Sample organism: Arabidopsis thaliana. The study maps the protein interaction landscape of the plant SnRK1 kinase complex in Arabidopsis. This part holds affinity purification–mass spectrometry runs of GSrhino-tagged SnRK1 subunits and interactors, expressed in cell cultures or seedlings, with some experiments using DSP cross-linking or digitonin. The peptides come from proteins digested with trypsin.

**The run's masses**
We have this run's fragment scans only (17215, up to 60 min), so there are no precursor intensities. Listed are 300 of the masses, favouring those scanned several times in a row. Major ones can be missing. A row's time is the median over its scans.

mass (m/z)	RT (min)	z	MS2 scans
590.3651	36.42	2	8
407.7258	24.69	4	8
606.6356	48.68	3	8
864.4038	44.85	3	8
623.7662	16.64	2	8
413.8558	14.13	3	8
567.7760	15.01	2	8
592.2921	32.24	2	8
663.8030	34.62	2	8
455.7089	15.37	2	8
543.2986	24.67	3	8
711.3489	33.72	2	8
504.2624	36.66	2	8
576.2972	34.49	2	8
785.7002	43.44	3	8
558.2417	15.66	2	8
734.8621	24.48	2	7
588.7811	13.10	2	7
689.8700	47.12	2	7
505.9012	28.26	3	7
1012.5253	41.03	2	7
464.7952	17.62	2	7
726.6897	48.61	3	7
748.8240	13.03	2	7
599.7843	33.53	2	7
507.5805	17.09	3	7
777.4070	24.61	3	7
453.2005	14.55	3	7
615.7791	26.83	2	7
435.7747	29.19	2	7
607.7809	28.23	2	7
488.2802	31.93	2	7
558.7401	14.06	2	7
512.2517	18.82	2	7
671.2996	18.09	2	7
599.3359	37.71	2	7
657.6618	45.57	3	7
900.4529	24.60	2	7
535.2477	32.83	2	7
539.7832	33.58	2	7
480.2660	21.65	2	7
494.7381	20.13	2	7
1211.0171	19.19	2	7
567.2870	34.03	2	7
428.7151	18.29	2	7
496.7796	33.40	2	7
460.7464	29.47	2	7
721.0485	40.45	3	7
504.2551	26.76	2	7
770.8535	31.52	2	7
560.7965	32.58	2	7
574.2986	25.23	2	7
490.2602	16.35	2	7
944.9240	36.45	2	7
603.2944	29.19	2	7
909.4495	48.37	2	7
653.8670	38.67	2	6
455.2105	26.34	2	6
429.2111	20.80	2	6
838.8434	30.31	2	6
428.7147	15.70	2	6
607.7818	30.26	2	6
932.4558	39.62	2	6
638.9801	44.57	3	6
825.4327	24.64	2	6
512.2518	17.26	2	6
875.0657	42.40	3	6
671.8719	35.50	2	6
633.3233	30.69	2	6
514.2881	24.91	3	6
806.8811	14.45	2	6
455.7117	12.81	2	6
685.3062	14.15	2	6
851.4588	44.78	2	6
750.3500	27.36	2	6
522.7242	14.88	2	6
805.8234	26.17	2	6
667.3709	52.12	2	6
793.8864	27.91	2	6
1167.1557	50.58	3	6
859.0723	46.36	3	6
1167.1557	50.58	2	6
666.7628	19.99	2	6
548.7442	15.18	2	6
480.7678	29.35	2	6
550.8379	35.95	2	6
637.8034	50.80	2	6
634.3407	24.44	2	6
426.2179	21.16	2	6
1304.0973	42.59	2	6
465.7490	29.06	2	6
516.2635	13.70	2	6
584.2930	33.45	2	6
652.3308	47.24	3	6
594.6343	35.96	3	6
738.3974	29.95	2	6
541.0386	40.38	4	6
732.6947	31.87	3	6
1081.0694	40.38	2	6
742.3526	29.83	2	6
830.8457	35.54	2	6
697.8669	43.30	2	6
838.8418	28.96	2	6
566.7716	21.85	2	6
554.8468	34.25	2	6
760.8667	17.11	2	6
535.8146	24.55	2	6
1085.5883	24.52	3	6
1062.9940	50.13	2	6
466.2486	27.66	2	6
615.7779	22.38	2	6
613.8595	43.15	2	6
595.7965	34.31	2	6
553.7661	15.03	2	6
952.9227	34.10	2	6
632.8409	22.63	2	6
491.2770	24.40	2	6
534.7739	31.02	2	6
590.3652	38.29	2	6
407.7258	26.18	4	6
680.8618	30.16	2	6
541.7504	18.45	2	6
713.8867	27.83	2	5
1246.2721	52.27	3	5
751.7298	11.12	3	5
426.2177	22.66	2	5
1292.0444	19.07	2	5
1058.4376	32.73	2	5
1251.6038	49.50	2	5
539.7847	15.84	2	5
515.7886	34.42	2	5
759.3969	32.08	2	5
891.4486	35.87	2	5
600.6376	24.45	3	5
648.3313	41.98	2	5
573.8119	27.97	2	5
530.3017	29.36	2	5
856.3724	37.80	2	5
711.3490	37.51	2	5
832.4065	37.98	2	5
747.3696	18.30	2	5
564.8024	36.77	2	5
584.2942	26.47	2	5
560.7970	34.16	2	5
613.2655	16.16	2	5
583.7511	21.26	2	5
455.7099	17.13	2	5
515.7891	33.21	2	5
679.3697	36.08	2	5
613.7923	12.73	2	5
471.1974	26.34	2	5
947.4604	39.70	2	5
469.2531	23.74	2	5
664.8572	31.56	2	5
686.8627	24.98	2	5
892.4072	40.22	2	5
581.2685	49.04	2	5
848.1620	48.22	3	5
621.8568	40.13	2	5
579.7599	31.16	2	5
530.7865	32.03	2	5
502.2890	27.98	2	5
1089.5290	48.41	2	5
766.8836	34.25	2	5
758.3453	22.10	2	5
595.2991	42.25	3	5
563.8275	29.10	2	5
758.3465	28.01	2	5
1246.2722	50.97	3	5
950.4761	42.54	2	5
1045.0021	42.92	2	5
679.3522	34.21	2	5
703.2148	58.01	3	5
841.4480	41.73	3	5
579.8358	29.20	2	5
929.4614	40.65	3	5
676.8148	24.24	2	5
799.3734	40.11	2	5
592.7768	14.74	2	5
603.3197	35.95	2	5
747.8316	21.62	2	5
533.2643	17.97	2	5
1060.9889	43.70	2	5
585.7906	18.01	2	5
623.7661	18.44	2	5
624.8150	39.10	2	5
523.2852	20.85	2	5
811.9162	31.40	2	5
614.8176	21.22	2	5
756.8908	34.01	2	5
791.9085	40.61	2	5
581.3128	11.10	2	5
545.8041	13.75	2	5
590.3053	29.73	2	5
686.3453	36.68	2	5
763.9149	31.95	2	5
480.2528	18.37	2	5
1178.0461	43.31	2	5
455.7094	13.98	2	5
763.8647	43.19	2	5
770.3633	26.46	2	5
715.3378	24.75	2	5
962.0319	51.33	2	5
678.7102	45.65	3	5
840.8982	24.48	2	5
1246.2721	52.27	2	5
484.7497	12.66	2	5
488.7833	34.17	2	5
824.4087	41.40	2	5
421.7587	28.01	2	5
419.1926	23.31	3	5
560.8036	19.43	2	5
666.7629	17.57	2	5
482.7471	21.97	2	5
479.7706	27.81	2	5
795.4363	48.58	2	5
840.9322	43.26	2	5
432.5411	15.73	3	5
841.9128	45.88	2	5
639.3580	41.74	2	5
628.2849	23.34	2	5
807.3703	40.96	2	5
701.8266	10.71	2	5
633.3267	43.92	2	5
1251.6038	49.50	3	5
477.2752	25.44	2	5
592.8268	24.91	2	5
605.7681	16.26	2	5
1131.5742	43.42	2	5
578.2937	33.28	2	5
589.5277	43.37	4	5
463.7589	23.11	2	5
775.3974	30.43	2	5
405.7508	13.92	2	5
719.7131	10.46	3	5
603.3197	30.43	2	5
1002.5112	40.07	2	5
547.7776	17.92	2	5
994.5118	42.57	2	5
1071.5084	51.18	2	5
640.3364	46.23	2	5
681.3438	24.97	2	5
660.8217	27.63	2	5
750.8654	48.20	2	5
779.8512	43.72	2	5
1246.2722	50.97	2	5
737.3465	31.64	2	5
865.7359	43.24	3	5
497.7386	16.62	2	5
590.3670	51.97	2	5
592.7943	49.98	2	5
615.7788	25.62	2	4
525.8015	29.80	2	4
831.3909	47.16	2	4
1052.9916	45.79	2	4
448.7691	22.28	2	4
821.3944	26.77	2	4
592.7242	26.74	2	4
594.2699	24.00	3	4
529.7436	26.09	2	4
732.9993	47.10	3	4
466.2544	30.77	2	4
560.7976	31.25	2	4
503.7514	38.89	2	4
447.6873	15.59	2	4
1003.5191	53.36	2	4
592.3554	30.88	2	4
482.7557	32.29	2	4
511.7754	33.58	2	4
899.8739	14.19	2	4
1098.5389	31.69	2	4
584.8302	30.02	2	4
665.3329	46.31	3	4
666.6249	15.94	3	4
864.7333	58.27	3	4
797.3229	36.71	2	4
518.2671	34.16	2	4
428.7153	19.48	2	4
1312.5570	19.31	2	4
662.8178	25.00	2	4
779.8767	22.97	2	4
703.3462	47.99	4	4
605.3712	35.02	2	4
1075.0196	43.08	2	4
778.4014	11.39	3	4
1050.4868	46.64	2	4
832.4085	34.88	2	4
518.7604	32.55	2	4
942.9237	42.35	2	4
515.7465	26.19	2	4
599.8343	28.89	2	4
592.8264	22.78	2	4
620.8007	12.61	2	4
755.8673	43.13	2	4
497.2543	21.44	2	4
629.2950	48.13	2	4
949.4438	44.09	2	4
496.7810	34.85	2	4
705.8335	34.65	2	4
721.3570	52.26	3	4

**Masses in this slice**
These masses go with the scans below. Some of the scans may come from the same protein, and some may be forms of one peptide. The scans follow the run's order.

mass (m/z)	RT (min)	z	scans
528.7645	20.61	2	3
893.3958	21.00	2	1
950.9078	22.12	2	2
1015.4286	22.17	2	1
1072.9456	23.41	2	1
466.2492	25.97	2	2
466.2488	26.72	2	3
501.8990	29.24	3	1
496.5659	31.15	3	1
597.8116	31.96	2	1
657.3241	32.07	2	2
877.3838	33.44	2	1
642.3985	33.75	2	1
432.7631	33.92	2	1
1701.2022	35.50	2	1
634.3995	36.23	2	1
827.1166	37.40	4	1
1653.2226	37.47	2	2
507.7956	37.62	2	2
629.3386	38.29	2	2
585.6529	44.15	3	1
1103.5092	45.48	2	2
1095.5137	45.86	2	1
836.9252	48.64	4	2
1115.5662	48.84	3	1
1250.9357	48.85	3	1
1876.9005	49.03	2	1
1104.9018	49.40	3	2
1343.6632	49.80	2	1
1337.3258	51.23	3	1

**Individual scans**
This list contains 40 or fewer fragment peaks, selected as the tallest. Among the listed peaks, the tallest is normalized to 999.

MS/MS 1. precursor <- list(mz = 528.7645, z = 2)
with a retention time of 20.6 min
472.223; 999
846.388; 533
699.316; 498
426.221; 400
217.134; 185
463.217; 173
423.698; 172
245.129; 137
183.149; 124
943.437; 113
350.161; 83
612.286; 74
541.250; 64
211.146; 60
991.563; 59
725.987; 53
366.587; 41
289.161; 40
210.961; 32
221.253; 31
Putative peptide: LPFSADHGGR
Certainty: very high, 99%
Protein: Probable alpha,alpha-trehalose-phosphate synthase [UDP-forming] 7 (TPS7, Q9LMI0)
What each peak is: {"183.149": "a2", "211.146": "b2", "217.134": "PF-CO internal", "245.129": "PF internal", "289.161": "y3", "350.161": "y7^2", "423.698": "y8^2", "426.221": "y4", "463.217": "y9-H2O^2", "472.223": "y9^2", "541.250": "y5", "612.286": "y6", "699.316": "y7", "846.388": "y8", "943.437": "y9"}

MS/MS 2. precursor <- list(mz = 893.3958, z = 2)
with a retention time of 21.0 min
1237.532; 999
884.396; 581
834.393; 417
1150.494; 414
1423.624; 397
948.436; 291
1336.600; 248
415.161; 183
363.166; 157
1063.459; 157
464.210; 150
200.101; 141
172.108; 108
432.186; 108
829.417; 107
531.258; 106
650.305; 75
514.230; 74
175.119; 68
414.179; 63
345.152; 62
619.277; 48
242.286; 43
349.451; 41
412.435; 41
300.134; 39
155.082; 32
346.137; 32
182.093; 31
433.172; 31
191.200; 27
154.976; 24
Putative peptide: QAYSVSSDNPSSVSSDR
Certainty: very high, 99%
Protein: Probable alpha,alpha-trehalose-phosphate synthase [UDP-forming] 7 (TPS7, Q9LMI0)
What each peak is: {"172.108": "a2", "175.119": "y1", "182.093": "b2-H2O", "200.101": "b2", "345.152": "b3-H2O", "346.137": "b3-NH3", "363.166": "b3", "432.186": "b4-H2O", "433.172": "b4-NH3", "464.210": "y4", "531.258": "b5-H2O", "619.277": "y12^2", "650.305": "y6", "834.393": "y8", "884.396": "precursor-H2O^2", "948.436": "y9", "1063.459": "y10", "1150.494": "y11", "1237.532": "y12", "1336.600": "y13", "1423.624": "y14"}

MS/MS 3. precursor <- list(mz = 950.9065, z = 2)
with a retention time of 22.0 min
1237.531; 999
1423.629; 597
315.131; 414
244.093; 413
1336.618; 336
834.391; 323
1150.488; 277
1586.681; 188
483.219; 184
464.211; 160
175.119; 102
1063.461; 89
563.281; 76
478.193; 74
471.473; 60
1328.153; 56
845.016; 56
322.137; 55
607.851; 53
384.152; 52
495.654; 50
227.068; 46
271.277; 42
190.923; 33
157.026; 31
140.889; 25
Relative to scan 2, the neutral mass is about 115.02 Da heavier. Shared peaks include that scan's y1, y4, y8, y10, y11, y12, y13 and y14. Shifted by that mass: scan 2's b2 to 315.131 (b3 here), b3 to 478.193 (b4 here).
Putative peptide: DQAYSVSSDNPSSVSSDR
Certainty: very high, 99%
Protein: Probable alpha,alpha-trehalose-phosphate synthase [UDP-forming] 7 (TPS7, Q9LMI0)
What each peak is: {"175.119": "y1", "227.068": "b2-NH3", "244.093": "b2", "315.131": "b3", "322.137": "AYS internal", "464.211": "y4", "478.193": "b4", "563.281": "y5", "834.391": "y8", "1063.461": "y10", "1150.488": "y11", "1237.531": "y12", "1336.618": "y13", "1423.629": "y14", "1586.681": "y15"}

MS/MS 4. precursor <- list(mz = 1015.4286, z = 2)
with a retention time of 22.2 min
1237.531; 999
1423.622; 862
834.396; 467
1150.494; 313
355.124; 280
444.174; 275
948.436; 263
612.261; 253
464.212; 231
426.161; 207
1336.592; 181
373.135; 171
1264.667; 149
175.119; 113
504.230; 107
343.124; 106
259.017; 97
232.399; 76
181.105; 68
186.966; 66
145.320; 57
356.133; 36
Relative to scan 3, the neutral mass is about 129.04 Da heavier. Recurring here: scan 3's y1, y4, y8, y11, y12, y13 and y14. Moved by the same mass: scan 3's b2 to 373.135 (b3 here), b3 to 444.174 (b4 here).
Putative peptide: EDQAYSVSSDNPSSVSSDR
Certainty: very high, 99%
Protein: Probable alpha,alpha-trehalose-phosphate synthase [UDP-forming] 7 (TPS7, Q9LMI0)
What each peak is: {"175.119": "y1", "355.124": "b3-H2O", "373.135": "b3", "426.161": "b4-H2O", "444.174": "b4", "464.212": "y4", "834.396": "y8", "948.436": "y9", "1150.494": "y11", "1237.531": "y12", "1336.592": "y13", "1423.622": "y14"}

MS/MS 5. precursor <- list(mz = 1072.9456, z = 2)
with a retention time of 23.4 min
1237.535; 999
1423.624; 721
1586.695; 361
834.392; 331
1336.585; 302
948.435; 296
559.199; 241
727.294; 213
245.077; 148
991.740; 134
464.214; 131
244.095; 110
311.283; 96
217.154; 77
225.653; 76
Compared with scan 4, the neutral mass is about 115.03 Da heavier. Shared peaks include scan 4's y4, y8, y9, y12, y13 and y14. Shifted by that mass: scan 4's b4 to 559.199 (b5 here).
Putative peptide: DEDQAYSVSSDNPSSVSSDR
Certainty: high, 90%
Protein: Probable alpha,alpha-trehalose-phosphate synthase [UDP-forming] 7 (TPS7, Q9LMI0)
What each peak is: {"244.095": "DQ internal", "245.077": "b2", "464.214": "y4", "559.199": "b5", "834.392": "y8", "948.435": "y9", "1237.535": "y12", "1336.585": "y13", "1423.624": "y14", "1586.695": "y15"}

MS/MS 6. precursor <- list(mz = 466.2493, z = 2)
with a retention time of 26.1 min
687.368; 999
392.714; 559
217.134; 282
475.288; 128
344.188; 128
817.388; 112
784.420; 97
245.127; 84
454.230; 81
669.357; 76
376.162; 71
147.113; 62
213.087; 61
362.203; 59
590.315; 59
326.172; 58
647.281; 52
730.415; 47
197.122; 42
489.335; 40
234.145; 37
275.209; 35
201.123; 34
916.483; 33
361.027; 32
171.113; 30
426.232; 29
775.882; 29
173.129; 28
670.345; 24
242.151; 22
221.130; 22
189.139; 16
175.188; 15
Putative peptide: FPPDLQSK
Certainty: very high, 99%
Protein: Probable alpha,alpha-trehalose-phosphate synthase [UDP-forming] 7 (TPS7, Q9LMI0)
What each peak is: {"147.113": "y1", "213.087": "PD internal", "217.134": "a2", "234.145": "y2", "242.151": "LQ internal", "245.127": "b2", "326.172": "PDL internal", "344.188": "y6^2", "362.203": "y3", "392.714": "y7^2", "454.230": "PDLQ internal", "475.288": "y4", "590.315": "y5", "669.357": "y6-H2O", "670.345": "y6-NH3", "687.368": "y6", "784.420": "y7"}

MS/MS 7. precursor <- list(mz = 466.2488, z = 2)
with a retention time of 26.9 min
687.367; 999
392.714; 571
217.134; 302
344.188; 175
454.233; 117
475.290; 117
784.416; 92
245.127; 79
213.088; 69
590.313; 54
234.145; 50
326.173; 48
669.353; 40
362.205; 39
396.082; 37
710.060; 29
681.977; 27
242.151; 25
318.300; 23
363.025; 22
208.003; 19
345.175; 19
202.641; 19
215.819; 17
The same precursor as scan 6. Recurring here: scan 6's y2, y3, y4, y5, y6, y6^2, y7 and y7^2.
Putative peptide: FPPDLQSK
Certainty: very high, 99%
Protein: Probable alpha,alpha-trehalose-phosphate synthase [UDP-forming] 7 (TPS7, Q9LMI0)
What each peak is: {"213.088": "PD internal", "217.134": "a2", "234.145": "y2", "242.151": "LQ internal", "245.127": "b2", "326.173": "PDL internal", "344.188": "y6^2", "345.175": "y3-NH3", "362.205": "y3", "392.714": "y7^2", "454.233": "PDLQ internal", "475.290": "y4", "590.313": "y5", "669.353": "y6-H2O", "687.367": "y6", "784.416": "y7"}

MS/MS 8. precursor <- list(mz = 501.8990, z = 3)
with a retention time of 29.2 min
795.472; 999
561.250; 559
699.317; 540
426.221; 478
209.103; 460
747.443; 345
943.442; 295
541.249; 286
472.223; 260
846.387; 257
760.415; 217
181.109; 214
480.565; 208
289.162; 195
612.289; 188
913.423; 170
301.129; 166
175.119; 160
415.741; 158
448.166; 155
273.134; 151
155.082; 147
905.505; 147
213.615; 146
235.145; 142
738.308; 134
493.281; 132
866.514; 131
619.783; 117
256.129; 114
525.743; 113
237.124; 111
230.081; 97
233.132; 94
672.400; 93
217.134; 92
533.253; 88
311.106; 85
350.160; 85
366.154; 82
Compared with scan 1, this peptide measures about 447.16 Da heavier. Shared peaks include that scan's y4, y5, y6, y7, y7^2, y8, y9 and y9^2.
Putative peptide: HYM[Oxidation]LPFSADHGGR
Certainty: very high, 99%
Protein: Probable alpha,alpha-trehalose-phosphate synthase [UDP-forming] 7 (TPS7, Q9LMI0)
What each peak is: {"175.119": "y1", "213.615": "y4^2", "273.134": "a2", "289.162": "y3", "301.129": "b2", "311.106": "YM[Oxidation] internal", "350.160": "y7^2", "426.221": "y4", "448.166": "b3", "472.223": "y9^2", "480.565": "precursor-CH4SO^3", "533.253": "a4", "541.249": "y5", "561.250": "b4", "612.289": "y6", "699.317": "y7", "846.387": "y8", "943.442": "y9"}

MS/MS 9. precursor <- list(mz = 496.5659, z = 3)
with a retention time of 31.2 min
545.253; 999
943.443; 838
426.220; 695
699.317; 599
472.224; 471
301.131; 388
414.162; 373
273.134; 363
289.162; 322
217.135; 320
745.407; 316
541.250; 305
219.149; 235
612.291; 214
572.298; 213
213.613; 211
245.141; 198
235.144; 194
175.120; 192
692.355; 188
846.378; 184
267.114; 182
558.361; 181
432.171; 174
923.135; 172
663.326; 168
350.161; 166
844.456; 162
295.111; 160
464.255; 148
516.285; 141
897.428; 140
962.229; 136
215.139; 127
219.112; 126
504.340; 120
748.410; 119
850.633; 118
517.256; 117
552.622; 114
Against scan 8, the neutral mass is about 16.00 Da lighter. The peaks in common include scan 8's y4^2, y5, y6, y7, y7^2, y8, y9 and y9^2. Shifted by that mass: that scan's b3 to 432.171, b4 to 545.253.
Putative peptide: HYMLPFSADHGGR
Certainty: very high, 99%
Protein: Probable alpha,alpha-trehalose-phosphate synthase [UDP-forming] 7 (TPS7, Q9LMI0)
What each peak is: {"175.120": "y1", "213.613": "y4^2", "267.114": "YM-CO internal", "273.134": "b4^2", "289.162": "y3", "295.111": "YM internal", "301.131": "b2", "350.161": "y7^2", "414.162": "b3-H2O", "426.220": "y4", "432.171": "b3", "472.224": "y9^2", "541.250": "y5", "545.253": "b4", "612.291": "y6", "699.317": "y7", "846.378": "y8", "943.443": "y9"}

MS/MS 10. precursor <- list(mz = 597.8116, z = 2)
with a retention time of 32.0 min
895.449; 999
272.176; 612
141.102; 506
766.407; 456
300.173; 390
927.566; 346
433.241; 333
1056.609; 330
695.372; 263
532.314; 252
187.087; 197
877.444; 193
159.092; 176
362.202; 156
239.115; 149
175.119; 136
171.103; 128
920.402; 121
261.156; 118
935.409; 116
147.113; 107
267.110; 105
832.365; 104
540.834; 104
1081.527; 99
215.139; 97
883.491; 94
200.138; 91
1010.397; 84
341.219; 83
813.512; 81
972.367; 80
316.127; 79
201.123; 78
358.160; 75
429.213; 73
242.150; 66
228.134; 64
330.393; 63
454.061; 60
Putative peptide: LWEAYVATNK
Certainty: very high, 99%
Protein: Probable alpha,alpha-trehalose-phosphate synthase [UDP-forming] 7 (TPS7, Q9LMI0)
What each peak is: {"147.113": "y1", "159.092": "immonium W", "261.156": "y2", "272.176": "a2", "300.173": "b2", "316.127": "WE internal", "362.202": "y3", "429.213": "b3", "433.241": "y4", "532.314": "y5", "695.372": "y6", "766.407": "y7", "877.444": "y8-H2O", "895.449": "y8", "1081.527": "y9"}

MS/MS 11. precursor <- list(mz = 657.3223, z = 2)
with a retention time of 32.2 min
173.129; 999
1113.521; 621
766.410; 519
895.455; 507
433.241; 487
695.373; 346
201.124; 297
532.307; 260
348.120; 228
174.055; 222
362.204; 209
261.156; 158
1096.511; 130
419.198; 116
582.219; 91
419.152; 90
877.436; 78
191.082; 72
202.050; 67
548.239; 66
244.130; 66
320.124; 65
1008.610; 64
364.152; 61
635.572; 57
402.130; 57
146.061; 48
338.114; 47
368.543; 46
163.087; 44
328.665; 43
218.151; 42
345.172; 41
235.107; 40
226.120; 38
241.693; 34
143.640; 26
Against scan 10, the neutral mass is about 119.02 Da heavier. Recurring here: scan 10's y2, y3, y4, y5, y6, y7 and y8. Shifted by that mass: that scan's b3 to 548.239 (b4 here).
Putative peptide: SLW[Dioxidation]EAYVATNK
Certainty: high, 90%
Protein: Probable alpha,alpha-trehalose-phosphate synthase [UDP-forming] 7 (TPS7, Q9LMI0)
What each peak is: {"173.129": "a2", "201.124": "b2", "235.107": "AY internal", "244.130": "y2-NH3", "261.156": "y2", "320.124": "W[Dioxidation]E-CO internal", "348.120": "W[Dioxidation]E internal", "362.204": "y3", "364.152": "EAY internal", "433.241": "y4", "532.307": "y5", "548.239": "b4", "582.219": "W[Dioxidation]EAY internal", "695.373": "y6", "766.410": "y7", "877.436": "y8-H2O", "895.455": "y8", "1113.521": "y9"}

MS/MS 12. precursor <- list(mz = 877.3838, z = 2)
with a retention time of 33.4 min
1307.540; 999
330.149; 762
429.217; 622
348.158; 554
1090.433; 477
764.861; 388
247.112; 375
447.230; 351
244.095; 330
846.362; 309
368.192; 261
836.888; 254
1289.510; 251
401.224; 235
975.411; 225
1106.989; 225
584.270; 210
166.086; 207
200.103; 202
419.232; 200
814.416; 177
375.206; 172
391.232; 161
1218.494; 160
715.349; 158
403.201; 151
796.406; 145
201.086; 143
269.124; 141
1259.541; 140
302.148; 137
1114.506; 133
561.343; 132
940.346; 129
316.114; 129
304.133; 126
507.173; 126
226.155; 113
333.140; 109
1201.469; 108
Putative peptide: VM[Oxidation]TVPGNVSEFDEDQA
Certainty: high, 90%
Protein: Probable alpha,alpha-trehalose-phosphate synthase [UDP-forming] 7 (TPS7, Q9LMI0)
What each peak is: {"200.103": "y2-H2O", "201.086": "y2-NH3", "244.095": "DQ internal", "247.112": "b2", "269.124": "PGN internal", "316.114": "y3-NH3", "330.149": "b3-H2O", "333.140": "y3", "348.158": "b3", "368.192": "VPGN internal", "419.232": "a4", "429.217": "b4-H2O", "447.230": "b4", "507.173": "FDED internal", "584.270": "PGNVSE internal", "715.349": "b7", "796.406": "b8-H2O", "814.416": "b8", "940.346": "y8", "1289.510": "y12-H2O", "1307.540": "y12"}

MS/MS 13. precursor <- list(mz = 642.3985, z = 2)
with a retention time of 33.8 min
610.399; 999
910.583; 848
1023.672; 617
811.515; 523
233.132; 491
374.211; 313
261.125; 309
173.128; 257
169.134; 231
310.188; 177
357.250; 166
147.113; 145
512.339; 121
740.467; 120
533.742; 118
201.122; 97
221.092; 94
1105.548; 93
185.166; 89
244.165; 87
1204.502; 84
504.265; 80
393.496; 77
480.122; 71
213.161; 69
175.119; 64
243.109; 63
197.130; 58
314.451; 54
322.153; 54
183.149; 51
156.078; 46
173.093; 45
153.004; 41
Putative peptide: M[Oxidation]IIVANRLPLK
Certainty: very high, 99%
Protein: Probable alpha,alpha-trehalose-phosphate synthase [UDP-forming] 7 (TPS7, Q9LMI0)
What each peak is: {"147.113": "y1", "185.166": "IV-CO internal", "197.130": "b2-CH4SO", "213.161": "IV internal", "233.132": "a2", "261.125": "b2", "357.250": "y3", "374.211": "b3", "512.339": "y9^2", "610.399": "precursor-CH4SO^2", "811.515": "y7", "910.583": "y8", "1023.672": "y9"}

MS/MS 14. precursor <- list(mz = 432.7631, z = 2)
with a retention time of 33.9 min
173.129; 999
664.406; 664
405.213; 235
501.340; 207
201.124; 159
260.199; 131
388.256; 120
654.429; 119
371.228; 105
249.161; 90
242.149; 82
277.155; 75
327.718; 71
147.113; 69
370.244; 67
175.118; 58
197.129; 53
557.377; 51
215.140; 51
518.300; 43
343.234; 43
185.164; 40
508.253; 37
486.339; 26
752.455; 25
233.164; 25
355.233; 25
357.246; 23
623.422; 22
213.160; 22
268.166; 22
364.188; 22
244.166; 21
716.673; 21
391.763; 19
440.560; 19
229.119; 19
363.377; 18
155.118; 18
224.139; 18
Putative peptide: SLYLQLK
Certainty: very high, 98%
Protein: Probable alpha,alpha-trehalose-phosphate synthase [UDP-forming] 7 (TPS7, Q9LMI0) (or a close relative)
What each peak is: {"147.113": "y1", "173.129": "a2", "201.124": "b2", "242.149": "LQ internal", "249.161": "LY-CO internal", "260.199": "y2", "277.155": "LY internal", "355.233": "LQL internal", "364.188": "b3", "370.244": "y3-H2O", "371.228": "y3-NH3", "388.256": "y3", "405.213": "YLQ internal", "501.340": "y4", "518.300": "LYLQ internal", "664.406": "y5"}

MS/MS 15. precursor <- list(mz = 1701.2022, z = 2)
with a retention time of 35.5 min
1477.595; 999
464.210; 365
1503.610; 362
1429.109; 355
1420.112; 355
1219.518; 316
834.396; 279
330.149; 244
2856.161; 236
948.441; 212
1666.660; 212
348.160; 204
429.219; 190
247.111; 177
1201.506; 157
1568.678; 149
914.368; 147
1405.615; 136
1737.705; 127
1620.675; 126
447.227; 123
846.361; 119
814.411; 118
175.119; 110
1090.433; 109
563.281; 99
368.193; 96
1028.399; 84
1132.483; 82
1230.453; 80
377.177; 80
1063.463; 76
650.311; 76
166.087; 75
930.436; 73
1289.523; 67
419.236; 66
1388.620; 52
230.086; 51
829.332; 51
Relative to scan 12, the neutral mass is about 1647.64 Da heavier. The peaks in common include that scan's b2, b3, b4 and b8.
Putative peptide: VM[Oxidation]TVPGNVSEFDEDQAYSVSS[Phospho]DNPSSVSSDR
Certainty: high, 90%
Could also be: VM[Oxidation]TVPGNVSEFDEDQAYSVS[Phospho]SDNPSSVSSDR [very low, 5%]
Protein: Probable alpha,alpha-trehalose-phosphate synthase [UDP-forming] 7 (TPS7, Q9LMI0)
What each peak is for the first candidate: {"175.119": "y1", "247.111": "b2", "330.149": "b3-H2O", "348.160": "b3", "368.193": "VPGN internal", "377.177": "y3", "419.236": "a4", "429.219": "b4-H2O", "447.227": "b4", "464.210": "y4", "563.281": "y5", "650.311": "y6", "814.411": "b8", "834.396": "y8", "930.436": "y9-H2O", "948.441": "y9", "1063.463": "y10", "1132.483": "y11-H3PO4", "1219.518": "y12-H3PO4", "1230.453": "y11", "1405.615": "y14-H3PO4", "1429.109": "y27-H3PO4^2", "1503.610": "y14", "1568.678": "y15-H3PO4", "1666.660": "y15", "1737.705": "y16"}

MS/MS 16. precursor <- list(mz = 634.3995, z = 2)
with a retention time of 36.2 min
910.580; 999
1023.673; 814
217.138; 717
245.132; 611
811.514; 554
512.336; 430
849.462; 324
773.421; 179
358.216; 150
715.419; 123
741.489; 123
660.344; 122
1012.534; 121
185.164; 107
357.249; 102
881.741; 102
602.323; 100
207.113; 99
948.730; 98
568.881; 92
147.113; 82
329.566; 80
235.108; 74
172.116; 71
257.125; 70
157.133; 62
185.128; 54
Against scan 13, this peptide measures about 16.00 Da lighter. Shared peaks include scan 13's y1, y3, y7, y8, y9 and y9^2. Moved by the same mass: scan 13's b2 to 245.132, b3 to 358.216.
Putative peptide: MIIVANRLPLK
Certainty: very high, 99%
Protein: Probable alpha,alpha-trehalose-phosphate synthase [UDP-forming] 7 (TPS7, Q9LMI0)
What each peak is: {"147.113": "y1", "217.138": "a2", "245.132": "b2", "357.249": "y3", "358.216": "b3", "512.336": "y9^2", "568.881": "y10^2", "811.514": "y7", "910.580": "y8", "1023.673": "y9"}

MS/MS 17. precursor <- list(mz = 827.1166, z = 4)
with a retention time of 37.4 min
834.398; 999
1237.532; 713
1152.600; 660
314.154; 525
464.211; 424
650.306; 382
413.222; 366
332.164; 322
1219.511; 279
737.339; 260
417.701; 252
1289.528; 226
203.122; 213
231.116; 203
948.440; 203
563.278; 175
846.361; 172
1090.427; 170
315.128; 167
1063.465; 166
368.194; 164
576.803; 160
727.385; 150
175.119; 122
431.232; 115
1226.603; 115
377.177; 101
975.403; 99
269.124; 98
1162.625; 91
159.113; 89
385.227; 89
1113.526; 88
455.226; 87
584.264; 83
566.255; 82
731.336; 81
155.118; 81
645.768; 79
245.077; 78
Against scan 5, this peptide measures about 1160.56 Da heavier. Shared peaks include scan 5's y4, y8, y9 and y12.
Putative peptide: VMTVPGNVSEFDEDQAYSVSSDNPSSVSSDR
Certainty: high, 90%
Protein: Probable alpha,alpha-trehalose-phosphate synthase [UDP-forming] 7 (TPS7, Q9LMI0)
What each peak is: {"175.119": "y1", "203.122": "a2", "231.116": "b2", "245.077": "DE internal", "269.124": "PGN internal", "314.154": "b3-H2O", "315.128": "DQA internal", "332.164": "b3", "368.194": "VPGN internal", "377.177": "y3", "413.222": "b4-H2O", "417.701": "y8^2", "431.232": "b4", "455.226": "PGNVS internal", "464.211": "y4", "563.278": "y5", "584.264": "PGNVSE internal", "650.306": "y6", "737.339": "y7", "834.398": "y8", "948.440": "y9", "1063.465": "y10", "1219.511": "y12-H2O", "1237.532": "y12"}

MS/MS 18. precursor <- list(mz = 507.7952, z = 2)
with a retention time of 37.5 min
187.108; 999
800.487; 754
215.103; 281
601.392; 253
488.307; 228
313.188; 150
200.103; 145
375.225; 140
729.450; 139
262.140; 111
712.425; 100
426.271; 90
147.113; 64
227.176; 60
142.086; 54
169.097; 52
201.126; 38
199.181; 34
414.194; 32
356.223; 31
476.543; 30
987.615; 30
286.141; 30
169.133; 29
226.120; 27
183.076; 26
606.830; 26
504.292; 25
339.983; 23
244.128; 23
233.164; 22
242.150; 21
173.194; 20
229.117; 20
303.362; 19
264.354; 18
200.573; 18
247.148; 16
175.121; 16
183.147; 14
Putative peptide: DVAQILLDK
Certainty: very high, 99%
Protein: Probable alpha,alpha-trehalose-phosphate synthase [UDP-forming] 7 (TPS7, Q9LMI0)
What each peak is: {"147.113": "y1", "187.108": "a2", "199.181": "IL-CO internal", "200.103": "AQ internal", "215.103": "b2", "227.176": "IL internal", "229.117": "LD internal", "242.150": "QI internal", "244.128": "y2-H2O", "262.140": "y2", "286.141": "b3", "313.188": "AQI internal", "356.223": "y6-H2O^2", "375.225": "y3", "414.194": "b4", "426.271": "AQIL internal", "488.307": "y4", "601.392": "y5", "712.425": "y6-NH3", "729.450": "y6", "800.487": "y7"}

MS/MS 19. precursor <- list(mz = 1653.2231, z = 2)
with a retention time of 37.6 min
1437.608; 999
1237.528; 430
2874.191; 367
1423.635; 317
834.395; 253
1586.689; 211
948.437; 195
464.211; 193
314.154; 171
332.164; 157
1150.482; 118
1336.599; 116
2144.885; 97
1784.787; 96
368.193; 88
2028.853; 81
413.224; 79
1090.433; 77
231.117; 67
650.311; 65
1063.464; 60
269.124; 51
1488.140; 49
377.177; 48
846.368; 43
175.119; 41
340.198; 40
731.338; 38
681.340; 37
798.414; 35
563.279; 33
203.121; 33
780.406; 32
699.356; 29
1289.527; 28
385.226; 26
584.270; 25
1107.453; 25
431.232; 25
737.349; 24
The same neutral mass as scan 17, in a different charge state and at about the same time. Recurring here: scan 17's y4, y5, y6, y7, y8, y9, y10 and y12.
Putative peptide: VMTVPGNVSEFDEDQAYSVSSDNPSSVSSDR
Certainty: very high, 99%
Protein: Probable alpha,alpha-trehalose-phosphate synthase [UDP-forming] 7 (TPS7, Q9LMI0)
What each peak is: {"175.119": "y1", "203.121": "a2", "231.117": "b2", "269.124": "PGN internal", "314.154": "b3-H2O", "332.164": "b3", "368.193": "VPGN internal", "377.177": "y3", "413.224": "b4-H2O", "431.232": "b4", "464.211": "y4", "563.279": "y5", "584.270": "PGNVSE internal", "650.311": "y6", "681.340": "b7-H2O", "699.356": "b7", "737.349": "y7", "780.406": "b8-H2O", "798.414": "b8", "834.395": "y8", "948.437": "y9", "1063.464": "y10", "1237.528": "y12", "1336.599": "y13", "1423.635": "y14", "1586.689": "y15", "2144.885": "y20"}

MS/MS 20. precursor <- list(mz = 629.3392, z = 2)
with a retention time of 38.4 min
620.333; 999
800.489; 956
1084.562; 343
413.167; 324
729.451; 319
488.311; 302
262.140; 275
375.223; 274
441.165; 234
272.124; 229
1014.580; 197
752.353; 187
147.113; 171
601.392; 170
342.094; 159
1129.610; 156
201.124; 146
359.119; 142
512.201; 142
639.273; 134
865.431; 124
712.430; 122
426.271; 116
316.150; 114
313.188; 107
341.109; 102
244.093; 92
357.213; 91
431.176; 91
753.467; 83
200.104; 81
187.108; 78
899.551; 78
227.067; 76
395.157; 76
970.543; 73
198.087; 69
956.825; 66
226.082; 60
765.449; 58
Relative to scan 18, this peptide measures about 243.09 Da heavier. Shared peaks include scan 18's y1, y2, y3, y4, y5, y6 and y7.
Putative peptide: QDDVAQILLDK
Certainty: very high, 99%
Protein: Probable alpha,alpha-trehalose-phosphate synthase [UDP-forming] 7 (TPS7, Q9LMI0)
What each peak is: {"147.113": "y1", "200.104": "AQ internal", "226.082": "b2-H2O", "227.067": "b2-NH3", "244.093": "b2", "262.140": "y2", "313.188": "AQI internal", "341.109": "b3-H2O", "342.094": "b3-NH3", "357.213": "y3-H2O", "359.119": "b3", "375.223": "y3", "426.271": "AQIL internal", "441.165": "b4-NH3", "488.311": "y4", "512.201": "b5-NH3", "601.392": "y5", "620.333": "precursor-H2O^2", "639.273": "b6-H2O", "712.430": "y6-NH3", "729.451": "y6", "752.353": "b7-H2O", "800.489": "y7", "899.551": "y8", "1014.580": "y9", "1129.610": "y10"}

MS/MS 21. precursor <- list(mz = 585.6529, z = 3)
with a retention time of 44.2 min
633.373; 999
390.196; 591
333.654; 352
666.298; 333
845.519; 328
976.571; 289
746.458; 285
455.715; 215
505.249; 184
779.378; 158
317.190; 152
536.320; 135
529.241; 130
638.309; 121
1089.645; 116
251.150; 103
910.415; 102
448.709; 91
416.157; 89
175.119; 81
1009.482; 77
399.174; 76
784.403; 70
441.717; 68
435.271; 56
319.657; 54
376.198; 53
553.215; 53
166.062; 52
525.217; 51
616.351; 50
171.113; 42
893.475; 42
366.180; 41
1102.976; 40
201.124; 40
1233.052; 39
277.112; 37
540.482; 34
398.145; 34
Putative peptide: IHDYHLMVLPTFLR
Certainty: very high, 99%
Protein: Probable alpha,alpha-trehalose-phosphate synthase [UDP-forming] 7 (TPS7, Q9LMI0) (or a close relative)
What each peak is: {"175.119": "y1", "251.150": "b2", "317.190": "y5^2", "333.654": "b5^2", "366.180": "b3", "390.196": "b6^2", "416.157": "HDY internal", "435.271": "y3", "455.715": "b7^2", "505.249": "b8^2", "529.241": "b4", "536.320": "y4", "553.215": "HDYH internal", "616.351": "y5-NH3", "633.373": "y5", "638.309": "a5", "666.298": "b5", "746.458": "y6", "779.378": "b6", "845.519": "y7", "910.415": "b7", "976.571": "y8", "1089.645": "y9"}

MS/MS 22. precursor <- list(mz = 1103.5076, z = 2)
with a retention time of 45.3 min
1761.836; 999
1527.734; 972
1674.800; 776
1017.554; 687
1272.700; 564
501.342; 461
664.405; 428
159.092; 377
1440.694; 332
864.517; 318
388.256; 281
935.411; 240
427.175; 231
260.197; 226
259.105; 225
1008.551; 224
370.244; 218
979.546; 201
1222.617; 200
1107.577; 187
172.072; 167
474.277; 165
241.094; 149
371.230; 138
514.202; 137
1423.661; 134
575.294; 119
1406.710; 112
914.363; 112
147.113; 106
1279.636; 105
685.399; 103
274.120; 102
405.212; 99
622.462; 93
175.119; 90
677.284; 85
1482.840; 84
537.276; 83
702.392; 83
Relative to scan 14, the neutral mass is about 1341.49 Da heavier. The peaks in common include that scan's y1, y2, y3, y4 and y5.
Putative peptide: NGSWSFSW[Dioxidation]DQDSLYLQLK
Certainty: high, 90%
Protein: Probable alpha,alpha-trehalose-phosphate synthase [UDP-forming] 7 (TPS7, Q9LMI0)
What each peak is: {"147.113": "y1", "159.092": "immonium W", "172.072": "b2", "241.094": "b3-H2O", "259.105": "b3", "260.197": "y2", "274.120": "SW internal", "370.244": "y3-H2O", "371.230": "y3-NH3", "388.256": "y3", "405.212": "YLQ internal", "427.175": "b4-H2O", "501.342": "y4", "514.202": "b5-H2O", "664.405": "y5", "864.517": "y7", "979.546": "y8", "1440.694": "y11", "1527.734": "y12", "1674.800": "y13", "1761.836": "y14"}

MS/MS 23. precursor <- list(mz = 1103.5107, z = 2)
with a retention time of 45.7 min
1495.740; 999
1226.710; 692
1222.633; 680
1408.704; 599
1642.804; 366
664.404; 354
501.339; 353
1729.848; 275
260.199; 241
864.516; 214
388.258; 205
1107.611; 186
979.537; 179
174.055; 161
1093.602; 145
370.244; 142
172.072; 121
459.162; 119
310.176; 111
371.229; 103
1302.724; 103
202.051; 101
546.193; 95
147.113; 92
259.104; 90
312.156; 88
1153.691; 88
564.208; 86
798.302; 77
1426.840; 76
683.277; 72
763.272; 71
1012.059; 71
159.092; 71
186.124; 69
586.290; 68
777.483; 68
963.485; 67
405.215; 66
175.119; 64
Same precursor as scan 22 and at about the same time. A modification may sit on another residue here, which would move the fragments between the two sites. The peaks in common include that scan's b3, y1, y2, y3, y4, y5, y7 and y8.
Putative peptide: NGSW[Dioxidation]SFSWDQDSLYLQLK
Certainty: high, 90%
Protein: Probable alpha,alpha-trehalose-phosphate synthase [UDP-forming] 7 (TPS7, Q9LMI0)
What each peak is: {"147.113": "y1", "159.092": "immonium W", "172.072": "b2", "259.104": "b3", "260.199": "y2", "370.244": "y3-H2O", "371.229": "y3-NH3", "388.258": "y3", "405.215": "YLQ internal", "459.162": "b4-H2O", "501.339": "y4", "546.193": "b5-H2O", "564.208": "b5", "664.404": "y5", "777.483": "y6", "798.302": "b7", "864.516": "y7", "979.537": "y8", "1107.611": "y9", "1222.633": "y10", "1408.704": "y11", "1495.740": "y12", "1642.804": "y13", "1729.848": "y14"}

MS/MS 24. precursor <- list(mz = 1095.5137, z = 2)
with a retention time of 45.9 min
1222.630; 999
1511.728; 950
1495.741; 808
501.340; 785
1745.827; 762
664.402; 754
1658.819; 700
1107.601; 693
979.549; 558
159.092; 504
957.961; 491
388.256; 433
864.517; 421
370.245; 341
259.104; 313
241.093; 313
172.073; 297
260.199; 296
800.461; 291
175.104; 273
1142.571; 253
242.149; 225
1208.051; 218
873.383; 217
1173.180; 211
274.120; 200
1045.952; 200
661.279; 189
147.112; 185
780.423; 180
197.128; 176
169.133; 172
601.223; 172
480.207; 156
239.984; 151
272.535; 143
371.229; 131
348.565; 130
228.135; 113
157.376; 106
Compared with scan 22, the neutral mass is about 15.99 Da lighter. The peaks in common include that scan's b3, y1, y2, y3, y4, y5, y7 and y8. Shifted by that mass: scan 22's y12 to 1511.728, y13 to 1658.819, y14 to 1745.827.
Putative peptide: NGSWSFSW[Oxidation]DQDSLYLQLK
Certainty: moderate, 70%
Protein: Probable alpha,alpha-trehalose-phosphate synthase [UDP-forming] 7 (TPS7, Q9LMI0), if the peptide is right
What each peak is: {"147.112": "y1", "159.092": "immonium W", "172.073": "b2", "241.093": "b3-H2O", "242.149": "LQ internal", "259.104": "b3", "260.199": "y2", "274.120": "SW internal", "370.245": "y3-H2O", "371.229": "y3-NH3", "388.256": "y3", "501.340": "y4", "661.279": "b6-H2O", "664.402": "y5", "864.517": "y7", "957.961": "y15-NH3^2", "979.549": "y8", "1107.601": "y9", "1222.630": "y10", "1511.728": "y12", "1658.819": "y13", "1745.827": "y14"}

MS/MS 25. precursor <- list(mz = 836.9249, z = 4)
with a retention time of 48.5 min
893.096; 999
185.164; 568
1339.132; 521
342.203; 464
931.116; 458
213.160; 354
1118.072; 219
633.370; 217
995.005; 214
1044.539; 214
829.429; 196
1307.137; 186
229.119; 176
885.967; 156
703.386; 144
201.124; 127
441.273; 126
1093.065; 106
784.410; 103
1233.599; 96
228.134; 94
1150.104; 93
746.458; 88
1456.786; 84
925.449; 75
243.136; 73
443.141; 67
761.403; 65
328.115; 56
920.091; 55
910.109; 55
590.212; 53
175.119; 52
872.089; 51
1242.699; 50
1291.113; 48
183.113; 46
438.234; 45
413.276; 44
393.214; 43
Compared with scan 21, the neutral mass is about 1589.73 Da heavier. Recurring here: scan 21's y1, y5 and y6.
Putative peptide: VIEVINPDDDFVW[Dioxidation]IHDYHLM[Oxidation]VLPTFLR
Certainty: high, 90%
Protein: Probable alpha,alpha-trehalose-phosphate synthase [UDP-forming] 7 (TPS7, Q9LMI0)
What each peak is: {"175.119": "y1", "185.164": "a2", "201.124": "EV-CO internal", "213.160": "b2", "228.134": "IN internal", "229.119": "EV internal", "243.136": "IE internal", "328.115": "PDD internal", "342.203": "b3", "413.276": "a4", "441.273": "b4", "443.141": "PDDD internal", "590.212": "PDDDF internal", "633.370": "y5", "703.386": "y11^2", "746.458": "y6", "829.429": "y13^2", "885.967": "y14^2", "893.096": "y21^3", "931.116": "y22^3", "995.005": "y15^2", "1044.539": "y16^2", "1118.072": "y17^2", "1242.699": "y10", "1291.113": "b21-H2O^2", "1307.137": "y21-CH4SO^2", "1339.132": "y21^2", "1456.786": "y12-CH4SO"}

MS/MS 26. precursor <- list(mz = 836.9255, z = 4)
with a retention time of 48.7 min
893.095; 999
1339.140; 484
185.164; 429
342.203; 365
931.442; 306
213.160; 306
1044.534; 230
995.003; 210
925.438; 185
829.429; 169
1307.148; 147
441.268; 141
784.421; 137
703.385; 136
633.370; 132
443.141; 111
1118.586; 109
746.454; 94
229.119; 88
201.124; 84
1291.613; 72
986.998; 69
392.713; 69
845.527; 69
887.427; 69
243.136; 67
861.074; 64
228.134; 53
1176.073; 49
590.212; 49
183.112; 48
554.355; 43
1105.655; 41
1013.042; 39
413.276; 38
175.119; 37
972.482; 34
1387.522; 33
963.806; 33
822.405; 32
The same precursor as scan 25 and at about the same time. Recurring here: scan 25's y5, y6, y11^2, y13^2, y15^2, y16^2, y21^2 and y21^3.
Putative peptide: VIEVINPDDDFVW[Dioxidation]IHDYHLM[Oxidation]VLPTFLR
Certainty: high, 85%
Protein: Probable alpha,alpha-trehalose-phosphate synthase [UDP-forming] 7 (TPS7, Q9LMI0)
What each peak is: {"175.119": "y1", "185.164": "a2", "201.124": "EV-CO internal", "213.160": "b2", "228.134": "IN internal", "229.119": "EV internal", "243.136": "IE internal", "342.203": "b3", "413.276": "a4", "441.268": "b4", "443.141": "PDDD internal", "554.355": "b5", "590.212": "PDDDF internal", "633.370": "y5", "703.385": "y11^2", "746.454": "y6", "822.405": "y19^3", "829.429": "y13^2", "845.527": "y7", "893.095": "y21^3", "995.003": "y15^2", "1044.534": "y16^2", "1105.655": "y9", "1291.613": "b21-NH3^2", "1307.148": "y21-CH4SO^2", "1339.140": "y21^2"}

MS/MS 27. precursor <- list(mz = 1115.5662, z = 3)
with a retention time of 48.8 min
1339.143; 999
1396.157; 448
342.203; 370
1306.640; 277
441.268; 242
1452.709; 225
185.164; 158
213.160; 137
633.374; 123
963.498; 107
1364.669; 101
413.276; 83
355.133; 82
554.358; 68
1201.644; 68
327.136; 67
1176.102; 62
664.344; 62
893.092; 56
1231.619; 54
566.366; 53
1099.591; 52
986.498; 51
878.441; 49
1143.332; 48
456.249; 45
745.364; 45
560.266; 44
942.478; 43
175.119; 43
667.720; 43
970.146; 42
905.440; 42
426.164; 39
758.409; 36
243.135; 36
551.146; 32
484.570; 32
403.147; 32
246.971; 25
Putative peptide: VIEVINPDDDFVW[Dioxidation]IHDYHLM[Oxidation]VLPTFLR
Certainty: very low, 30%
Protein: Probable alpha,alpha-trehalose-phosphate synthase [UDP-forming] 7 (TPS7, Q9LMI0), if the peptide is right
What each peak is: {"175.119": "y1", "185.164": "a2", "213.160": "b2", "243.135": "IE internal", "342.203": "b3", "413.276": "a4", "441.268": "b4", "456.249": "EVIN internal", "554.358": "b5", "633.374": "y5", "986.498": "y15-NH3^2", "1339.143": "y21^2", "1396.157": "y22^2", "1452.709": "y23^2"}

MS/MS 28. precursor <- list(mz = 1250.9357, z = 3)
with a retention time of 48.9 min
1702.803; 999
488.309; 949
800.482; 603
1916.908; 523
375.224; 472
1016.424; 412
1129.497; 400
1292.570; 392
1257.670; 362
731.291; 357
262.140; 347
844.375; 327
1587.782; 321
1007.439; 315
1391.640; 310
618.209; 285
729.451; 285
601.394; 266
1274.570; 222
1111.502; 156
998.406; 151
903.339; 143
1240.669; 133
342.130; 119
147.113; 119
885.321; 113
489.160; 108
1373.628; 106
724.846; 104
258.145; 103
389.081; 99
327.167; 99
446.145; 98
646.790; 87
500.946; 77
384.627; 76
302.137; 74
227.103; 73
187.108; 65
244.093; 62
Compared with scan 20, this peptide measures about 2493.12 Da heavier. Recurring here: scan 20's y1, y2, y3, y4, y5, y6 and y7.
Putative peptide: DGLPEDM[Oxidation]EILYVGSLSVDVDSNEQDDVAQILLDK
Certainty: high, 90%
Protein: Probable alpha,alpha-trehalose-phosphate synthase [UDP-forming] 7 (TPS7, Q9LMI0)
What each peak is: {"147.113": "y1", "187.108": "SV internal", "227.103": "PE internal", "244.093": "NE internal", "258.145": "a3", "262.140": "y2", "302.137": "SVD internal", "342.130": "PED internal", "375.224": "y3", "488.309": "y4", "601.394": "y5", "618.209": "PEDM[Oxidation]E internal", "729.451": "y6", "731.291": "PEDM[Oxidation]EI internal", "800.482": "y7", "885.321": "b8-H2O", "903.339": "b8", "998.406": "b9-H2O", "1016.424": "b9", "1111.502": "b10-H2O", "1129.497": "b10", "1257.670": "y11", "1274.570": "b11-H2O", "1292.570": "b11", "1373.628": "b12-H2O", "1391.640": "b12", "1587.782": "y14", "1702.803": "y15", "1916.908": "y17"}

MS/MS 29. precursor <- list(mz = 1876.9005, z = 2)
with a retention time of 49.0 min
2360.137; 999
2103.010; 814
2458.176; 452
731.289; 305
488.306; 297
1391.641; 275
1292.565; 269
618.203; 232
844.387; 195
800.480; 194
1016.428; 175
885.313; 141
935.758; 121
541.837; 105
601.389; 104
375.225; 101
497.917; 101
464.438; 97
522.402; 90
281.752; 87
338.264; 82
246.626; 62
Putative peptide: DGLPEDM[Oxidation]EILYVGSLSVDVDSNEQDDVAQILLDK as its M+2 isotope
Certainty: low, 60%
Protein: Probable alpha,alpha-trehalose-phosphate synthase [UDP-forming] 7 (TPS7, Q9LMI0), if the peptide is right
What each peak is: {"375.225": "y3", "488.306": "y4", "601.389": "y5", "618.203": "PEDM[Oxidation]E internal", "731.289": "PEDM[Oxidation]EI internal", "800.480": "y7", "885.313": "b8-H2O", "1016.428": "b9", "1292.565": "b11", "1391.641": "b12", "2103.010": "y19", "2360.137": "y22"}

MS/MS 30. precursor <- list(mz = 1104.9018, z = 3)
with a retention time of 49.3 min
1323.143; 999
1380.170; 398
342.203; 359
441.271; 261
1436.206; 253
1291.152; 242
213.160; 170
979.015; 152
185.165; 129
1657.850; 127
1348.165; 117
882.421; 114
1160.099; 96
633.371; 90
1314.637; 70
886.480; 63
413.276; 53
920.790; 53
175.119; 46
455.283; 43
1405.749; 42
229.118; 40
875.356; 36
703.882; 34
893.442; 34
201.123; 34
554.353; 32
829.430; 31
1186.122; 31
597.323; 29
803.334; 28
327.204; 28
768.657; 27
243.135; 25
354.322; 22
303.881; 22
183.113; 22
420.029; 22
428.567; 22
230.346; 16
Against scan 25, this peptide measures about 31.99 Da lighter. Recurring here: that scan's b2, b3, b4, y1, y5 and y13^2. Shifted by that mass, divided by the ion's charge: that scan's y15^2 to 979.015, y21^2 to 1323.143.
Putative peptide: VIEVINPDDDFVWIHDYHLM[Oxidation]VLPTFLR
Certainty: high, 90%
Protein: Probable alpha,alpha-trehalose-phosphate synthase [UDP-forming] 7 (TPS7, Q9LMI0)
What each peak is: {"175.119": "y1", "185.165": "a2", "201.123": "EV-CO internal", "213.160": "b2", "229.118": "EV internal", "243.135": "IE internal", "327.204": "VIN internal", "342.203": "b3", "413.276": "a4", "441.271": "b4", "554.353": "b5", "633.371": "y5", "829.430": "y13^2", "979.015": "y15^2", "1291.152": "y21-CH4SO^2", "1314.637": "y21-NH3^2", "1323.143": "y21^2", "1348.165": "y22-CH4SO^2", "1380.170": "y22^2", "1657.850": "y13"}

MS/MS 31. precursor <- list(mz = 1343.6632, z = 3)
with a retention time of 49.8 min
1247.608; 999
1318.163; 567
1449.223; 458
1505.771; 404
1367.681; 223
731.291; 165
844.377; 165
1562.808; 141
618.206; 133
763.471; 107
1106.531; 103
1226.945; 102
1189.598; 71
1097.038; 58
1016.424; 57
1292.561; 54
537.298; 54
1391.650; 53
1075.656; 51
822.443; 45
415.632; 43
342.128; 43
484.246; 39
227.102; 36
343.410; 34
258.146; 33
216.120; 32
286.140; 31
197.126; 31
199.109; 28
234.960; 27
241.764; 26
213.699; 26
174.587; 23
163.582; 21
Putative peptide: DGLPEDM[Oxidation]EILYVGSLSVDVDSNEQDDVAQILLDKFK as its M+3 isotope
Certainty: high, 85%
Protein: Probable alpha,alpha-trehalose-phosphate synthase [UDP-forming] 7 (TPS7, Q9LMI0)
What each peak is: {"199.109": "PE-CO internal", "227.102": "PE internal", "258.146": "a3", "286.140": "b3", "342.128": "PED internal", "537.298": "y4", "618.206": "PEDM[Oxidation]E internal", "731.291": "PEDM[Oxidation]EI internal", "763.471": "y6", "822.443": "y14-H2O^2", "1016.424": "b9", "1075.656": "y9", "1189.598": "y21^2", "1247.608": "y33^3", "1292.561": "b11", "1318.163": "y24^2", "1367.681": "y25^2", "1391.650": "b12", "1449.223": "y26^2", "1505.771": "y27^2"}

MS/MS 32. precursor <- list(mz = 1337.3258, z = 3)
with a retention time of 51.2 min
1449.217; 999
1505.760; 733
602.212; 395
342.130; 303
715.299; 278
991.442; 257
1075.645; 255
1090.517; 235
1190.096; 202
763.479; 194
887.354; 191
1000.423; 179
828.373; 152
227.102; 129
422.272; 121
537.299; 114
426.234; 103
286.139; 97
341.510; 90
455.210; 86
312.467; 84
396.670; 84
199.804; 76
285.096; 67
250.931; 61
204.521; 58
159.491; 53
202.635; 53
Putative peptide: DGLPEDMEILYVGSLSVDVDSNEQDDVAQILLDKFK
Certainty: low, 60%
Protein: Probable alpha,alpha-trehalose-phosphate synthase [UDP-forming] 7 (TPS7, Q9LMI0), if the peptide is right
What each peak is: {"227.102": "PE internal", "286.139": "b3", "342.130": "PED internal", "422.272": "y3", "455.210": "LPED internal", "537.299": "y4", "602.212": "PEDME internal", "763.479": "y6", "887.354": "b8", "1000.423": "b9", "1075.645": "y9", "1449.217": "y26^2", "1505.760": "y27^2"}

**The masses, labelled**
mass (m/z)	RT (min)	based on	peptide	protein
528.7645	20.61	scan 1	LPFSADHGGR	TPS7
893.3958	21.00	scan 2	QAYSVSSDNPSSVSSDR	TPS7
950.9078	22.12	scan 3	DQAYSVSSDNPSSVSSDR	TPS7
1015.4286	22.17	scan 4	EDQAYSVSSDNPSSVSSDR	TPS7
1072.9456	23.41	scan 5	DEDQAYSVSSDNPSSVSSDR	TPS7
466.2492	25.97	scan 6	FPPDLQSK	TPS7
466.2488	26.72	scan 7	FPPDLQSK	TPS7
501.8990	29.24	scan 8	HYM[Oxidation]LPFSADHGGR	TPS7
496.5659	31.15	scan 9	HYMLPFSADHGGR	TPS7
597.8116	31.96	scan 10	LWEAYVATNK	TPS7
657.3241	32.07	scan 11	SLW[Dioxidation]EAYVATNK	TPS7
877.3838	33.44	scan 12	VM[Oxidation]TVPGNVSEFDEDQA	TPS7
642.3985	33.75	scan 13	M[Oxidation]IIVANRLPLK	TPS7
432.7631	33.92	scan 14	SLYLQLK	TPS7 (or a close relative)
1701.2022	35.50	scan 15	VM[Oxidation]TVPGNVSEFDEDQAYSVSS[Phospho]DNPSSVSSDR (site uncertain)	TPS7
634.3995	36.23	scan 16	MIIVANRLPLK	TPS7
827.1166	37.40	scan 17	VMTVPGNVSEFDEDQAYSVSSDNPSSVSSDR	TPS7
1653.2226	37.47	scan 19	VMTVPGNVSEFDEDQAYSVSSDNPSSVSSDR	TPS7
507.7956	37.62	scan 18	DVAQILLDK	TPS7
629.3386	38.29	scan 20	QDDVAQILLDK	TPS7
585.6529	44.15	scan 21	IHDYHLMVLPTFLR	TPS7 (or a close relative)
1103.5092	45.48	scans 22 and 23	NGSW[Dioxidation]SFSWDQDSLYLQLK	TPS7
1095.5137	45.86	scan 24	NGSWSFSW[Oxidation]DQDSLYLQLK (uncertain)	TPS7, if the peptide is right
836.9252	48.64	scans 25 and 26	VIEVINPDDDFVW[Dioxidation]IHDYHLM[Oxidation]VLPTFLR	TPS7
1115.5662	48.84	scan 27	VIEVINPDDDFVW[Dioxidation]IHDYHLM[Oxidation]VLPTFLR (only a guess)	TPS7, if the peptide is right
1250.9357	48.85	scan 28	DGLPEDM[Oxidation]EILYVGSLSVDVDSNEQDDVAQILLDK	TPS7
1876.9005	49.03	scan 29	DGLPEDM[Oxidation]EILYVGSLSVDVDSNEQDDVAQILLDK as its M+2 isotope (uncertain)	TPS7, if the peptide is right
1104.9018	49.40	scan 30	VIEVINPDDDFVWIHDYHLM[Oxidation]VLPTFLR	TPS7
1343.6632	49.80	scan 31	DGLPEDM[Oxidation]EILYVGSLSVDVDSNEQDDVAQILLDKFK as its M+3 isotope	TPS7
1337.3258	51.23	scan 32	DGLPEDMEILYVGSLSVDVDSNEQDDVAQILLDKFK (uncertain)	TPS7, if the peptide is right

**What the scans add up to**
- Scans 1, 2, 3, 4, 5, 6, 7, 8, 9, 10, 11, 12, 13, 14, 15, 16, 17, 18, 19, 20, 21, 22, 23, 25, 26, 28, 30 and 31: 20 peptides of Probable alpha,alpha-trehalose-phosphate synthase [UDP-forming] 7 (TPS7, Q9LMI0). These scans cover residues 30-71, 76-129, 135-142, 157-169, 173-183 and 189-215 of its 851 residues. 2 of the peptides could also come from a close relative. Scans 24, 27, 29 and 32 may belong here too.